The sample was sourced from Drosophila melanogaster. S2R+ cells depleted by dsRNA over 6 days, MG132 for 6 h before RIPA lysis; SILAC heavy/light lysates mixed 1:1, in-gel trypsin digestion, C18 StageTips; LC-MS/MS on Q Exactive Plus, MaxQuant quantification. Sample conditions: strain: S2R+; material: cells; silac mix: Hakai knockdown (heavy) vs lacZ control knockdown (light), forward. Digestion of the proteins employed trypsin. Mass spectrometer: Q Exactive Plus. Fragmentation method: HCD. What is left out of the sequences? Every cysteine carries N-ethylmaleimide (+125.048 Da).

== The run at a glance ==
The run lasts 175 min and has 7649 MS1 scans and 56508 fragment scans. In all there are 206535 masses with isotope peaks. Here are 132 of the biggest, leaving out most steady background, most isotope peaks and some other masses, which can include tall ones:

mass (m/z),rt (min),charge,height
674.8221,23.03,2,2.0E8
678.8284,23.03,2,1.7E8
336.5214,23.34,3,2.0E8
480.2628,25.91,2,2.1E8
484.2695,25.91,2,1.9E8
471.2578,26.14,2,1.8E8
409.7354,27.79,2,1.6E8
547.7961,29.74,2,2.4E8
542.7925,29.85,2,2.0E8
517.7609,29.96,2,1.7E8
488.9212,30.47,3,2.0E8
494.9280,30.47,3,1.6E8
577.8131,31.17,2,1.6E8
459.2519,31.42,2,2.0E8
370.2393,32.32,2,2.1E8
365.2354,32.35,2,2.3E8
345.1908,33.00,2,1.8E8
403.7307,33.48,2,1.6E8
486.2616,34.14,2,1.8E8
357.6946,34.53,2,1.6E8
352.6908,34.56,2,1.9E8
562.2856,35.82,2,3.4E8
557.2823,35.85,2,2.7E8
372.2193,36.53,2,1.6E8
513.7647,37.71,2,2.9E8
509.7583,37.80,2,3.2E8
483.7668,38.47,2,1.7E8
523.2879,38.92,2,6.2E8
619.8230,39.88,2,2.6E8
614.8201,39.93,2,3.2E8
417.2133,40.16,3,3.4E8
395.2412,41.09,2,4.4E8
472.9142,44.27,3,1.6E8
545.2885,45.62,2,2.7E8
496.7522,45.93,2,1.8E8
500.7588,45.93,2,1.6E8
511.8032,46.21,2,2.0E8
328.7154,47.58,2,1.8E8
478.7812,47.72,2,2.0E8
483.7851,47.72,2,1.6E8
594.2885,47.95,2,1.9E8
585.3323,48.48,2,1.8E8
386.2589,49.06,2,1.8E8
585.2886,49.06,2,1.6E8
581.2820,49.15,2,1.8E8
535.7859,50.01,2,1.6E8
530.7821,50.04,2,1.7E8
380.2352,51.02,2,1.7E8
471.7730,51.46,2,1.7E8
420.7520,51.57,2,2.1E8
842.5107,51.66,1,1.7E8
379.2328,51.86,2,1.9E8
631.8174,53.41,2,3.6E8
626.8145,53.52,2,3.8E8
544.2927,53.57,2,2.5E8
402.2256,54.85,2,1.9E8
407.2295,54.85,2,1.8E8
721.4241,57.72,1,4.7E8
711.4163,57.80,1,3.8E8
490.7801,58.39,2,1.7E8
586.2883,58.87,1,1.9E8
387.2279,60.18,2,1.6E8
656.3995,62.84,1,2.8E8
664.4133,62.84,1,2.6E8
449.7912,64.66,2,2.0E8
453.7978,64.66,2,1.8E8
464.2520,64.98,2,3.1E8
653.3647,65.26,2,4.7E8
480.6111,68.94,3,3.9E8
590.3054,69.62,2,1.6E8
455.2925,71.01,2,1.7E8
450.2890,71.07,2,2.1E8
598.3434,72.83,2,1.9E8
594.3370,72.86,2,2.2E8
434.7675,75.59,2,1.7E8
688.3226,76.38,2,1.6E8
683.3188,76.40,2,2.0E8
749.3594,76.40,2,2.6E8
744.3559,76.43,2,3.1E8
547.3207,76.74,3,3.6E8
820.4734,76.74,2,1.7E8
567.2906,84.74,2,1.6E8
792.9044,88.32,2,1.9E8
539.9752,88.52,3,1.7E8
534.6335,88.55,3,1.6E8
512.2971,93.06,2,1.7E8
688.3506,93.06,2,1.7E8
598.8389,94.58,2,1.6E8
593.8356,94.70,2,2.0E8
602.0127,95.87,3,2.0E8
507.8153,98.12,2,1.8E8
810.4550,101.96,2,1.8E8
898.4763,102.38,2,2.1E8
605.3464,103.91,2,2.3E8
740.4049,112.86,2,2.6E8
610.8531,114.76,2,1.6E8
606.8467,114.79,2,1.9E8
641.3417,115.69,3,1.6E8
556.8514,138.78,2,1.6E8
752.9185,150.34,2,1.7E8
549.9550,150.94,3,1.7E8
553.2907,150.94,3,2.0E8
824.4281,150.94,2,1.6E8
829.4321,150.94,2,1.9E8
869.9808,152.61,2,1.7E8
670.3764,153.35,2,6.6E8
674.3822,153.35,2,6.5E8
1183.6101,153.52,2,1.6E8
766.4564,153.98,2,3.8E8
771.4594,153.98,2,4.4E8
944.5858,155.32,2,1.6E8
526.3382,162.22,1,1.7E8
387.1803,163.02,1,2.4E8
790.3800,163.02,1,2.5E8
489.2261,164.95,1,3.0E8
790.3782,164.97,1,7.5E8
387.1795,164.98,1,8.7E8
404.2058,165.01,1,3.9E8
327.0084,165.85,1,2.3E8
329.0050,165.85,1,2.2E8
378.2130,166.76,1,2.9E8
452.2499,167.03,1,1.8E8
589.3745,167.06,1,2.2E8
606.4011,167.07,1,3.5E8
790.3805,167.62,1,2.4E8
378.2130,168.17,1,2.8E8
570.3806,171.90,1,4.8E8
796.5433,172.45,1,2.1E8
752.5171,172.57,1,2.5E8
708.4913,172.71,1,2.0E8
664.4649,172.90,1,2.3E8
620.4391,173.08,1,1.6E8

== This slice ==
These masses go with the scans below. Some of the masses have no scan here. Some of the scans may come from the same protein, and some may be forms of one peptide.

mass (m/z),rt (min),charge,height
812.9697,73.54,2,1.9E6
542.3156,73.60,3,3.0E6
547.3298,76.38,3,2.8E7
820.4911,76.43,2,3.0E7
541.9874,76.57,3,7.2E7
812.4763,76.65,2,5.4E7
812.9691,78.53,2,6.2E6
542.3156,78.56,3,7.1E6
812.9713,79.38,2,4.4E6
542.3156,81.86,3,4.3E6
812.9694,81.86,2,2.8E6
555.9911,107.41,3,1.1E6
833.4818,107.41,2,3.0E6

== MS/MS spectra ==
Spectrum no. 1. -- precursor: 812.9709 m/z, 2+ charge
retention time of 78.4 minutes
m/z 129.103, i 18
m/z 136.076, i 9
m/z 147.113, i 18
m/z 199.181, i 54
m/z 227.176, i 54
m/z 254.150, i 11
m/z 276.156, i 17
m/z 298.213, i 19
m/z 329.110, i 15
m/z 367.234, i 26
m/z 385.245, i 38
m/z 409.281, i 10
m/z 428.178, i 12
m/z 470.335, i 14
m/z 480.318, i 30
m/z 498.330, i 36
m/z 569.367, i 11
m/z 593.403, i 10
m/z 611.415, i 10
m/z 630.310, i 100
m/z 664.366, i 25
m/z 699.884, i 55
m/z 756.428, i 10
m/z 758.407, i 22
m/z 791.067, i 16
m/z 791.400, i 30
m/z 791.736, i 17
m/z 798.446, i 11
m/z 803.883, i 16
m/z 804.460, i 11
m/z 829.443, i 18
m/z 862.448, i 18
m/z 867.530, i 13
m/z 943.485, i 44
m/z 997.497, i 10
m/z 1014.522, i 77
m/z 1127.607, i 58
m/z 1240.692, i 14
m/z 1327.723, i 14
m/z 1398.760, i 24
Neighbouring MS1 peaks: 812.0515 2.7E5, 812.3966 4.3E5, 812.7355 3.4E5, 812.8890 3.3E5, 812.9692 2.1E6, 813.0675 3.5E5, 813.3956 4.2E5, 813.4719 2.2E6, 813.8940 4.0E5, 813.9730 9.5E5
Peak annotations:
m/z 147.11: y1
m/z 276.16: y2
m/z 630.31: y5
m/z 758.41: y6
m/z 829.44: y7
m/z 943.49: y8
m/z 1014.52: y9
m/z 1127.61: y10
m/z 1240.69: y11
m/z 1327.72: y12
m/z 664.37: y12++
m/z 1398.76: y13
m/z 699.88: y13++
m/z 756.43: y14++
m/z 227.18: b2
m/z 298.21: b3
m/z 385.25: b4
m/z 498.33: b5
m/z 611.42: b6
m/z 867.53: b9
m/z 129.10: y1-H2O
m/z 997.50: y9-NH3
m/z 367.23: b4-H2O
m/z 480.32: b5-H2O
m/z 593.40: b6-H2O
m/z 199.18: a2
m/z 470.34: a5
m/z 804.46: precursor-NH3++
Assignment: LIASLLANAKPQEQ[Deamidated]K
Probability: 0.98
Source protein: Polyadenylate-binding protein (pAbp, P21187)

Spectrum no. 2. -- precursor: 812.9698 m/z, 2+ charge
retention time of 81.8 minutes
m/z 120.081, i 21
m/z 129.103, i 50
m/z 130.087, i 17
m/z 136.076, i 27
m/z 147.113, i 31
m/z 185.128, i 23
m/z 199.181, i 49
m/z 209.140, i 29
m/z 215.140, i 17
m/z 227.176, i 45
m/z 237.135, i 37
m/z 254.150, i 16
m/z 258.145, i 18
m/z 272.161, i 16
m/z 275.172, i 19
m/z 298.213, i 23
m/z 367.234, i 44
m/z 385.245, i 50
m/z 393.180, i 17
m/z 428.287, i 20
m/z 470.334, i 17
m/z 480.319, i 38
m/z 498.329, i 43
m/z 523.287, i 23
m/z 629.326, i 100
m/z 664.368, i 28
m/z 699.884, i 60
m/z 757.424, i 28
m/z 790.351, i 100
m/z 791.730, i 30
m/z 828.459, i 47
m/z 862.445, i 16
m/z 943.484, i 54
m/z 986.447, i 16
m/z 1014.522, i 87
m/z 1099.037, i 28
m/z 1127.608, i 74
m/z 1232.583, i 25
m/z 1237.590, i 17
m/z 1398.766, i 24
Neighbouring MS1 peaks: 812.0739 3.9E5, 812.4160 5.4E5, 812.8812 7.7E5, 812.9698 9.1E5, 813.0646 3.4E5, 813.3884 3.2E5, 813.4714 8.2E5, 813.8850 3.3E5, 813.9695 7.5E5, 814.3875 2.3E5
Same precursor as scan 1, but 3 min later. A modification may sit on another residue here, which would move the fragments between the two sites. The peaks in common include scan 1's b5, y1, y8, y9, y10, y12++, y13 and y13++.
Peak annotations:
m/z 147.11: y1
m/z 275.17: y2
m/z 629.33: y5
m/z 757.42: y6
m/z 828.46: y7
m/z 943.48: y8
m/z 1014.52: y9
m/z 1127.61: y10
m/z 664.37: y12++
m/z 1398.77: y13
m/z 699.88: y13++
m/z 227.18: b2
m/z 298.21: b3
m/z 385.25: b4
m/z 498.33: b5
m/z 129.10: y1-H2O
m/z 130.09: y1-NH3
m/z 258.15: y2-NH3
m/z 367.23: b4-H2O
m/z 480.32: b5-H2O
m/z 199.18: a2
m/z 470.33: a5
m/z 185.13: internal IA
m/z 254.15: internal IAS-H2O
m/z 272.16: internal IAS
Assignment: LIASLLAN[Deamidated]AKPQEQK
Probability: 0.99
Source protein: Polyadenylate-binding protein (pAbp, P21187)

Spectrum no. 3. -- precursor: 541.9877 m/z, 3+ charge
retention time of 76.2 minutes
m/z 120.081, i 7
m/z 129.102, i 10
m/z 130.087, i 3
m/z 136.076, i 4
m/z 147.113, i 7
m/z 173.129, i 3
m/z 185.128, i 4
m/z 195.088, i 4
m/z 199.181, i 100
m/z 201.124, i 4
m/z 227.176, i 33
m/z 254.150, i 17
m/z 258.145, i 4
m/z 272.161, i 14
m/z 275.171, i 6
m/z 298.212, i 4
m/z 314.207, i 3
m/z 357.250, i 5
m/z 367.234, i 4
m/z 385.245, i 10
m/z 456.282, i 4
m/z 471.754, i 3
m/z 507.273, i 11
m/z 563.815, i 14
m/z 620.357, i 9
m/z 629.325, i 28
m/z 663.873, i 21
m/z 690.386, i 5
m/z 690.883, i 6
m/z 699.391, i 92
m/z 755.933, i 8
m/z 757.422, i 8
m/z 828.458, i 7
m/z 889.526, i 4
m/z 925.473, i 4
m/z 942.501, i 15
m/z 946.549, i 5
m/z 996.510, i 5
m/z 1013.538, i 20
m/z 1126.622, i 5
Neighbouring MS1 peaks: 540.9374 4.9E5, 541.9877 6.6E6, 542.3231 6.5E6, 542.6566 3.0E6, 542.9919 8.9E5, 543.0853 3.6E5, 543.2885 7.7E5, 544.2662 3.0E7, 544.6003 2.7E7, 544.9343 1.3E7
Compared with scan 2, the neutral mass is about 0.98 Da lighter. Recurring here: that scan's b2, b3, b4, y1, y2, y5, y6 and y7. Shifted by that mass, divided by the ion's charge: that scan's y8 to 942.50, y9 to 1013.54, y10 to 1126.62, y12++ to 663.87, y13++ to 699.39.
Peak annotations:
m/z 147.11: y1
m/z 275.17: y2
m/z 629.33: y5
m/z 757.42: y6
m/z 828.46: y7
m/z 942.50: y8
m/z 471.75: y8++
m/z 1013.54: y9
m/z 507.27: y9++
m/z 1126.62: y10
m/z 563.82: y10++
m/z 620.36: y11++
m/z 663.87: y12++
m/z 699.39: y13++
m/z 755.93: y14++
m/z 227.18: b2
m/z 298.21: b3
m/z 385.25: b4
m/z 129.10: y1-H2O
m/z 130.09: y1-NH3
m/z 258.15: y2-NH3
m/z 925.47: y8-NH3
m/z 996.51: y9-NH3
m/z 690.39: y13-H2O++
m/z 690.88: y13-NH3++
m/z 367.23: b4-H2O
m/z 199.18: a2
m/z 357.25: a4
m/z 173.13: internal SL-CO
m/z 185.13: internal IA
m/z 201.12: internal SL
m/z 254.15: internal IAS-H2O
m/z 272.16: internal IAS
m/z 314.21: internal SLL
Assignment: LIASLLANAKPQEQK
Probability: 0.99
Source protein: Polyadenylate-binding protein (pAbp, P21187)

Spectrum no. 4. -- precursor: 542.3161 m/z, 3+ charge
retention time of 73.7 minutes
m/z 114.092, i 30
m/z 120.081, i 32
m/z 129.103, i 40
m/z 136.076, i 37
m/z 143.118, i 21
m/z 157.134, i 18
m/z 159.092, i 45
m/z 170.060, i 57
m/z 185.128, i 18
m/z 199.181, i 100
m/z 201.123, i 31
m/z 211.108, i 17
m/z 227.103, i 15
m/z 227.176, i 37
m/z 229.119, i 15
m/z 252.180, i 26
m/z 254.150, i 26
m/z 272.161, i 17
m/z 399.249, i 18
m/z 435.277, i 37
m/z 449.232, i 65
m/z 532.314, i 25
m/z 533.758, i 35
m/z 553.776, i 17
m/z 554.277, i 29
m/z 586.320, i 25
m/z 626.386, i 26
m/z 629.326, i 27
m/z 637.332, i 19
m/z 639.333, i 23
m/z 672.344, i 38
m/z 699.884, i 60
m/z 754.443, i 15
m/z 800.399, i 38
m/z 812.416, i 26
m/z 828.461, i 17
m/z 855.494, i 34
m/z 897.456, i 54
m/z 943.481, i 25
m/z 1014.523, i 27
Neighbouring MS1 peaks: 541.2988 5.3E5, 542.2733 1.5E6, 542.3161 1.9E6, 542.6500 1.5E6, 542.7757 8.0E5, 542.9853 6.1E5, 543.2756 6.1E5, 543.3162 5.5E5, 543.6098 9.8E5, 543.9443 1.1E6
The same neutral mass as scan 1, at another charge, but 5 min earlier. A modification may sit on another residue here, which would move the fragments between the two sites. The peaks in common include scan 1's b2, y8, y9 and y13++.
Peak annotations:
m/z 629.33: y5
m/z 828.46: y7
m/z 943.48: y8
m/z 1014.52: y9
m/z 699.88: y13++
m/z 227.18: b2
m/z 129.10: y1-H2O
m/z 199.18: a2
m/z 254.15: internal IAS-H2O
m/z 272.16: internal IAS
Assignment: LIASLLAN[Deamidated]AKPQEQK
Probability: 0.90
Source protein: Polyadenylate-binding protein (pAbp, P21187)

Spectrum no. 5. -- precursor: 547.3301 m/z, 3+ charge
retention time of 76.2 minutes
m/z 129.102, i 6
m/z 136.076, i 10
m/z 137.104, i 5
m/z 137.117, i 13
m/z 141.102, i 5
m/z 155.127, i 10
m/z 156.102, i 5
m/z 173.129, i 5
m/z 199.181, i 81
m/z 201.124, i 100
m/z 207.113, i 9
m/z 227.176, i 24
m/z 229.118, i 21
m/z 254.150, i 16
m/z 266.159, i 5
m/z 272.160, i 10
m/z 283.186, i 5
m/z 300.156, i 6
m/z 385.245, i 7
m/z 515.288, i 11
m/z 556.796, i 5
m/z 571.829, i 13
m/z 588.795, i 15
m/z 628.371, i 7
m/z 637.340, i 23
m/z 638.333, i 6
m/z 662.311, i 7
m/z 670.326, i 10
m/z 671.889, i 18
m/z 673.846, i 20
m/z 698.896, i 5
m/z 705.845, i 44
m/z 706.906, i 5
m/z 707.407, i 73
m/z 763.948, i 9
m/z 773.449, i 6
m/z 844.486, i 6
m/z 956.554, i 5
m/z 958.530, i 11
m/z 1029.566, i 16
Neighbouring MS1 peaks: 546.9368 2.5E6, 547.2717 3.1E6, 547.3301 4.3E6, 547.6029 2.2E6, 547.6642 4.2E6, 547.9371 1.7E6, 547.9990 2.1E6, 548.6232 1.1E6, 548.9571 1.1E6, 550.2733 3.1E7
Relative to scan 3, the neutral mass is about 16.03 Da heavier. Shared peaks include scan 3's b2 and b4. Shifted by that mass, divided by the ion's charge: that scan's y6 to 773.45, y7 to 844.49, y8 to 958.53, y9 to 1029.57, y9++ to 515.29.
Peak annotations:
m/z 155.13: y1
m/z 283.19: y2
m/z 637.34: y5
m/z 773.45: y6
m/z 844.49: y7
m/z 958.53: y8
m/z 1029.57: y9
m/z 515.29: y9++
m/z 571.83: y10++
m/z 628.37: y11++
m/z 671.89: y12++
m/z 707.41: y13++
m/z 763.95: y14++
m/z 227.18: b2
m/z 385.25: b4
m/z 137.12: y1-H2O
m/z 266.16: y2-NH3
m/z 698.90: y13-NH3++
m/z 199.18: a2
m/z 173.13: internal SL-CO
m/z 201.12: internal SL
m/z 254.15: internal IAS-H2O
m/z 272.16: internal IAS
Assignment: LIASLLANAK[Label:13C(6)15N(2)]PQEQK[Label:13C(6)15N(2)]
Probability: 0.99
Source protein: Polyadenylate-binding protein (pAbp, P21187)

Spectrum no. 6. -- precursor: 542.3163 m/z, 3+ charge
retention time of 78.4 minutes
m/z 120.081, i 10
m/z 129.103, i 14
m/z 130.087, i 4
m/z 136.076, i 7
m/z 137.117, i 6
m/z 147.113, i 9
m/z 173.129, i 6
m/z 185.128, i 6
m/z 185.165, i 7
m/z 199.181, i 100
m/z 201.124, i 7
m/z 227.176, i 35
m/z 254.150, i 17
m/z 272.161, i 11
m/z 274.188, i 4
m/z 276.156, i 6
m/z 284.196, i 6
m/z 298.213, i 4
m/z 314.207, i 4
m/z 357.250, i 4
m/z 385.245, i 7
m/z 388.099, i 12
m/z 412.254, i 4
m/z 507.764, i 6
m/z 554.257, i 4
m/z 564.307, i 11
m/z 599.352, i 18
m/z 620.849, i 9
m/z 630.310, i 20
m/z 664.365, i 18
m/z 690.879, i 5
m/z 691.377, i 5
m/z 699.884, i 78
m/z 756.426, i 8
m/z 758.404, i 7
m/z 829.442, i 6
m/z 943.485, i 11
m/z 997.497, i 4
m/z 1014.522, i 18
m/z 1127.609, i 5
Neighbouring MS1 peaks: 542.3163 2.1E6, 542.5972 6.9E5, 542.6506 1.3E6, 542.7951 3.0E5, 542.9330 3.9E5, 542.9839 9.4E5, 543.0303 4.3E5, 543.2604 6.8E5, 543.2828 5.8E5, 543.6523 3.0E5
The same neutral mass as scan 1, at another charge and at about the same time. Shared peaks include scan 1's y6, y7, y8, y9, y10, y12++, y13++ and y14++.
Peak annotations:
m/z 147.11: y1
m/z 276.16: y2
m/z 630.31: y5
m/z 758.40: y6
m/z 829.44: y7
m/z 943.49: y8
m/z 1014.52: y9
m/z 507.76: y9++
m/z 1127.61: y10
m/z 564.31: y10++
m/z 620.85: y11++
m/z 664.37: y12++
m/z 699.88: y13++
m/z 756.43: y14++
m/z 227.18: b2
m/z 298.21: b3
m/z 385.25: b4
m/z 129.10: y1-H2O
m/z 130.09: y1-NH3
m/z 997.50: y9-NH3
m/z 690.88: y13-H2O++
m/z 691.38: y13-NH3++
m/z 199.18: a2
m/z 357.25: a4
m/z 173.13: internal SL-CO
m/z 185.13: internal IA
m/z 201.12: internal SL
m/z 254.15: internal IAS-H2O
m/z 272.16: internal IAS
m/z 314.21: internal SLL
m/z 412.25: internal LLAN
Assignment: LIASLLANAKPQEQ[Deamidated]K
Probability: 0.95
Source protein: Polyadenylate-binding protein (pAbp, P21187)

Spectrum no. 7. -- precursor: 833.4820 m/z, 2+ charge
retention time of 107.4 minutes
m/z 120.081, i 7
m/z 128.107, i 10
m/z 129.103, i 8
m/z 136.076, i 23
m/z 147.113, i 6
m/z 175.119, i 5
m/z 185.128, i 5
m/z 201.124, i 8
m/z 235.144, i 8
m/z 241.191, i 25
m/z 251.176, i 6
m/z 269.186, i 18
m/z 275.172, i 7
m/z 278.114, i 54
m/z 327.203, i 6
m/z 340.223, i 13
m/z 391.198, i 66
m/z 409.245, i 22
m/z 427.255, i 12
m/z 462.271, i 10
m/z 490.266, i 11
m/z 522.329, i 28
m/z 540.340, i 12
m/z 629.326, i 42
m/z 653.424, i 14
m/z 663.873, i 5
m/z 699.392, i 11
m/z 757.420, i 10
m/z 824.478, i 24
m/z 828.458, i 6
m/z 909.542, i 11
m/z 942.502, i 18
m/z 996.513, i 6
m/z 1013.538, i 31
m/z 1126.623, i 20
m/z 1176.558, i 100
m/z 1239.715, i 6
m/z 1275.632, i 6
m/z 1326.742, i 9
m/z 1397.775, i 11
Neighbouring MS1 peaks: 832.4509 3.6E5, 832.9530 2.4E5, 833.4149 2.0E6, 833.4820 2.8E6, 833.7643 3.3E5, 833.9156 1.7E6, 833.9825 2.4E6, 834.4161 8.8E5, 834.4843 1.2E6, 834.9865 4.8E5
Relative to scan 3, this peptide measures about 42.01 Da heavier. Recurring here: scan 3's y5, y6, y7, y8, y9, y10, y12++ and y13++. Moved by the same mass: scan 3's b2 to 269.19, b3 to 340.22, b4 to 427.26.
Peak annotations:
m/z 147.11: y1
m/z 275.17: y2
m/z 629.33: y5
m/z 757.42: y6
m/z 828.46: y7
m/z 942.50: y8
m/z 1013.54: y9
m/z 1126.62: y10
m/z 1239.72: y11
m/z 1326.74: y12
m/z 663.87: y12++
m/z 1397.78: y13
m/z 699.39: y13++
m/z 269.19: b2
m/z 340.22: b3
m/z 427.26: b4
m/z 540.34: b5
m/z 653.42: b6
m/z 909.54: b9
m/z 129.10: y1-H2O
m/z 996.51: y9-NH3
m/z 251.18: b2-H2O
m/z 409.25: b4-H2O
m/z 522.33: b5-H2O
m/z 128.11: a1
m/z 241.19: a2
m/z 824.48: precursor-H2O++
m/z 185.13: internal IA
m/z 201.12: internal SL
Assignment: [Acetyl]-LIASLLANAKPQEQK
Probability: 0.85
Source protein: Polyadenylate-binding protein (pAbp, P21187)

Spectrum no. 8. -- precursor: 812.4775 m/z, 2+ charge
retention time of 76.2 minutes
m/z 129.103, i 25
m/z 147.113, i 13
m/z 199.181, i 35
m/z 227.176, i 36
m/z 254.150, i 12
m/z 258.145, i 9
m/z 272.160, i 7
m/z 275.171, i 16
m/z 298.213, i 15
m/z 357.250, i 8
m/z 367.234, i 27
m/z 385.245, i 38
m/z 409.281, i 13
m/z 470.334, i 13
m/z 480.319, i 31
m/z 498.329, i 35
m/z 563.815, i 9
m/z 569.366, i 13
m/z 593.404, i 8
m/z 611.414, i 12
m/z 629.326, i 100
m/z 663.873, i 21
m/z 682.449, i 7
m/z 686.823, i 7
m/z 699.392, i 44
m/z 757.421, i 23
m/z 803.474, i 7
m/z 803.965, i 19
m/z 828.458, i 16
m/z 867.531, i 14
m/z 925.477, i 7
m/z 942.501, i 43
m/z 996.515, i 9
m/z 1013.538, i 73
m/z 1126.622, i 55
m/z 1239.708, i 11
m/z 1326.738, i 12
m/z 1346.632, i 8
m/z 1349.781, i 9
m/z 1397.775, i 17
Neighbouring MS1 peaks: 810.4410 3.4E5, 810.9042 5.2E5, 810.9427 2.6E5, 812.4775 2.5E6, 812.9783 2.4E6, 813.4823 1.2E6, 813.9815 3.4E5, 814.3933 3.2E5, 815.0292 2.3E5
The same neutral mass as scan 3, in a different charge state and at about the same time. The peaks in common include that scan's y6, y7, y8, y9, y10, y10++, y12++ and y13++.
Peak annotations:
m/z 147.11: y1
m/z 275.17: y2
m/z 629.33: y5
m/z 757.42: y6
m/z 828.46: y7
m/z 942.50: y8
m/z 1013.54: y9
m/z 1126.62: y10
m/z 563.82: y10++
m/z 1239.71: y11
m/z 1326.74: y12
m/z 663.87: y12++
m/z 1397.78: y13
m/z 699.39: y13++
m/z 227.18: b2
m/z 298.21: b3
m/z 385.25: b4
m/z 498.33: b5
m/z 611.41: b6
m/z 682.45: b7
m/z 867.53: b9
m/z 1349.78: b13
m/z 129.10: y1-H2O
m/z 258.15: y2-NH3
m/z 925.48: y8-NH3
m/z 996.52: y9-NH3
m/z 367.23: b4-H2O
m/z 480.32: b5-H2O
m/z 593.40: b6-H2O
m/z 199.18: a2
m/z 357.25: a4
m/z 470.33: a5
m/z 803.47: precursor-H2O++
m/z 803.97: precursor-NH3++
m/z 254.15: internal IAS-H2O
m/z 272.16: internal IAS
Assignment: LIASLLANAKPQEQK
Probability: 0.99
Source protein: Polyadenylate-binding protein (pAbp, P21187)

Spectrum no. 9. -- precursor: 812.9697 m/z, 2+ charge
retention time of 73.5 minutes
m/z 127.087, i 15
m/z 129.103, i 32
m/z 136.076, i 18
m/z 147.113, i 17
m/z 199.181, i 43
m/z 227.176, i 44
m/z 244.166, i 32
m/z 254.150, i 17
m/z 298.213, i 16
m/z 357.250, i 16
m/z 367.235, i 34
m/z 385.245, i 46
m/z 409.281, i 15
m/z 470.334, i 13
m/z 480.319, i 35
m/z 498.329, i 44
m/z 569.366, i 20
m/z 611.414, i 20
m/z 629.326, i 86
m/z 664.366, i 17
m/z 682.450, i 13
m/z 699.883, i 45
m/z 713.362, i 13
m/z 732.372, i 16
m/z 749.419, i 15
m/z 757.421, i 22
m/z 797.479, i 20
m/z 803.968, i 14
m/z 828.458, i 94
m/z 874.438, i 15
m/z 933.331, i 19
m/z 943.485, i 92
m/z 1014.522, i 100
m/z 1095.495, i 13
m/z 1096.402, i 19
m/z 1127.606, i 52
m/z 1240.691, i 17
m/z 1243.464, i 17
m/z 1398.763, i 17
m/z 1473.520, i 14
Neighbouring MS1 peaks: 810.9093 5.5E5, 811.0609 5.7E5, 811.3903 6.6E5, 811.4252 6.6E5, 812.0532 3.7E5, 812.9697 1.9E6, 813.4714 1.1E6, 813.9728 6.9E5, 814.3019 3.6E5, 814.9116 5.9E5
Same precursor as scan 2, but 8 min earlier. Recurring here: scan 2's y6, y7, y8, y9, y10, y12++, y13 and y13++.
Peak annotations:
m/z 147.11: y1
m/z 629.33: y5
m/z 757.42: y6
m/z 828.46: y7
m/z 943.49: y8
m/z 1014.52: y9
m/z 1127.61: y10
m/z 1240.69: y11
m/z 664.37: y12++
m/z 1398.76: y13
m/z 699.88: y13++
m/z 227.18: b2
m/z 298.21: b3
m/z 385.25: b4
m/z 498.33: b5
m/z 611.41: b6
m/z 682.45: b7
m/z 797.48: b8
m/z 129.10: y1-H2O
m/z 367.24: b4-H2O
m/z 480.32: b5-H2O
m/z 199.18: a2
m/z 357.25: a4
m/z 470.33: a5
m/z 803.97: precursor-H2O++
Assignment: LIASLLAN[Deamidated]AKPQEQK
Probability: 0.99
Source protein: Polyadenylate-binding protein (pAbp, P21187)

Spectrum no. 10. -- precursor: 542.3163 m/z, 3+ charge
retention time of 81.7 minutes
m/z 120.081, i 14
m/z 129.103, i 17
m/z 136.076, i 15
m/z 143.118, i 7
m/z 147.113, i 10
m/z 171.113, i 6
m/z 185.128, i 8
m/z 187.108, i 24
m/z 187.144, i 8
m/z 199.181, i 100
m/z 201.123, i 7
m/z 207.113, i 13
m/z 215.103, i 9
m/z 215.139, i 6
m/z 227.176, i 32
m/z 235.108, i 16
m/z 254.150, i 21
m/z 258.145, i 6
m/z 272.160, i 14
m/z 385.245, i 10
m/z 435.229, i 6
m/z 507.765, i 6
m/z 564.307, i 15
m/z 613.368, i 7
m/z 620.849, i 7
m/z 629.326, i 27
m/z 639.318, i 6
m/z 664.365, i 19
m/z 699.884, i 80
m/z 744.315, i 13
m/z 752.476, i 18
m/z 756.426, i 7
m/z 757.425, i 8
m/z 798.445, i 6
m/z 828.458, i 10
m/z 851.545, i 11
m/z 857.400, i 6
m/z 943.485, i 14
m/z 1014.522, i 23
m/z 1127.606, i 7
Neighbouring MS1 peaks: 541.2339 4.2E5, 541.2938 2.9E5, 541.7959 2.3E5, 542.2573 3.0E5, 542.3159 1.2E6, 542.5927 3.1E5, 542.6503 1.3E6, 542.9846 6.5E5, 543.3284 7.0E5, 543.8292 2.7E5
Same precursor as scan 6, but 3 min later. A modification may sit on another residue here, which would move the fragments between the two sites. Shared peaks include that scan's y9, y9++, y10, y10++, y11++, y12++, y13++ and y14++.
Peak annotations:
m/z 147.11: y1
m/z 629.33: y5
m/z 757.43: y6
m/z 828.46: y7
m/z 943.49: y8
m/z 1014.52: y9
m/z 507.77: y9++
m/z 1127.61: y10
m/z 564.31: y10++
m/z 620.85: y11++
m/z 664.37: y12++
m/z 699.88: y13++
m/z 756.43: y14++
m/z 227.18: b2
m/z 385.25: b4
m/z 129.10: y1-H2O
m/z 258.15: y2-NH3
m/z 199.18: a2
m/z 185.13: internal IA
m/z 201.12: internal SL
m/z 254.15: internal IAS-H2O
m/z 272.16: internal IAS
Assignment: LIASLLAN[Deamidated]AKPQEQK
Probability: 0.99
Source protein: Polyadenylate-binding protein (pAbp, P21187)

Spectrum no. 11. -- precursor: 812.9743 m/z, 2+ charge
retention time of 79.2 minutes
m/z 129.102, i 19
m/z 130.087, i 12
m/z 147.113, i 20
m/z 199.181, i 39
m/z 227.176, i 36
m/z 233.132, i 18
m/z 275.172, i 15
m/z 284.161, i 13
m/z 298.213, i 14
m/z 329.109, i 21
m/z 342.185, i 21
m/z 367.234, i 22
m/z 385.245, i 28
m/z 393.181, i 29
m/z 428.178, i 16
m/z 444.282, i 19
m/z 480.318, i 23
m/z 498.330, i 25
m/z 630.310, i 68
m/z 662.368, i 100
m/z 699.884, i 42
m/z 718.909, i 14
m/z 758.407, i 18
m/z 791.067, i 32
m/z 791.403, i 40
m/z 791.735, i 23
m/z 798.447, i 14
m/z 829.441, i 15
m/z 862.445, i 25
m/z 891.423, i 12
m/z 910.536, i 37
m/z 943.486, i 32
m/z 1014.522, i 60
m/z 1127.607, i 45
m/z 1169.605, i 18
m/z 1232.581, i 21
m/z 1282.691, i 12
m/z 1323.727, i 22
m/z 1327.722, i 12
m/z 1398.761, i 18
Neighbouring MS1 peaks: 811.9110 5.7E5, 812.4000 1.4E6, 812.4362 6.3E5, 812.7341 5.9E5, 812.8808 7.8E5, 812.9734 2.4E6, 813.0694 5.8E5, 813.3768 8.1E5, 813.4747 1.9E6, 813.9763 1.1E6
Same precursor as scan 1. A modification may sit on another residue here, which would move the fragments between the two sites. Shared peaks include that scan's y6, y7, y8, y9, y10, y12, y13 and y13++.
Peak annotations:
m/z 147.11: y1
m/z 275.17: y2
m/z 630.31: y5
m/z 758.41: y6
m/z 829.44: y7
m/z 943.49: y8
m/z 1014.52: y9
m/z 1127.61: y10
m/z 1327.72: y12
m/z 1398.76: y13
m/z 699.88: y13++
m/z 227.18: b2
m/z 298.21: b3
m/z 385.25: b4
m/z 498.33: b5
m/z 129.10: y1-H2O
m/z 130.09: y1-NH3
m/z 367.23: b4-H2O
m/z 480.32: b5-H2O
m/z 199.18: a2
Assignment: LIASLLANAKPQ[Deamidated]EQK
Probability: 0.80
Competing matches: LIASLLANAKPQEQ[Deamidated]K [0.05]
Source protein: Polyadenylate-binding protein (pAbp, P21187)

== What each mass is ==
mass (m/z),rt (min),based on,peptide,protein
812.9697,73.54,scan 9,LIASLLAN[Deamidated]AKPQEQK,pAbp
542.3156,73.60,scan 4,LIASLLAN[Deamidated]AKPQEQK,pAbp
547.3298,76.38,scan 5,LIASLLANAK[Label:13C(6)15N(2)]PQEQK[Label:13C(6)15N(2)],pAbp
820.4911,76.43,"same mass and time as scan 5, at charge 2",LIASLLANAK[Label:13C(6)15N(2)]PQEQK[Label:13C(6)15N(2)],pAbp
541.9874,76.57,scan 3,LIASLLANAKPQEQK,pAbp
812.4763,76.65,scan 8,LIASLLANAKPQEQK,pAbp
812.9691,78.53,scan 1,LIASLLANAKPQEQ[Deamidated]K,pAbp
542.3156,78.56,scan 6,LIASLLANAKPQEQ[Deamidated]K,pAbp
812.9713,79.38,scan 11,LIASLLANAKPQ[Deamidated]EQK (site uncertain),pAbp
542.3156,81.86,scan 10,LIASLLAN[Deamidated]AKPQEQK,pAbp
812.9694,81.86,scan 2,LIASLLAN[Deamidated]AKPQEQK,pAbp
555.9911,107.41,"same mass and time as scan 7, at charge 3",[Acetyl]-LIASLLANAKPQEQK,pAbp
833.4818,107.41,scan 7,[Acetyl]-LIASLLANAKPQEQK,pAbp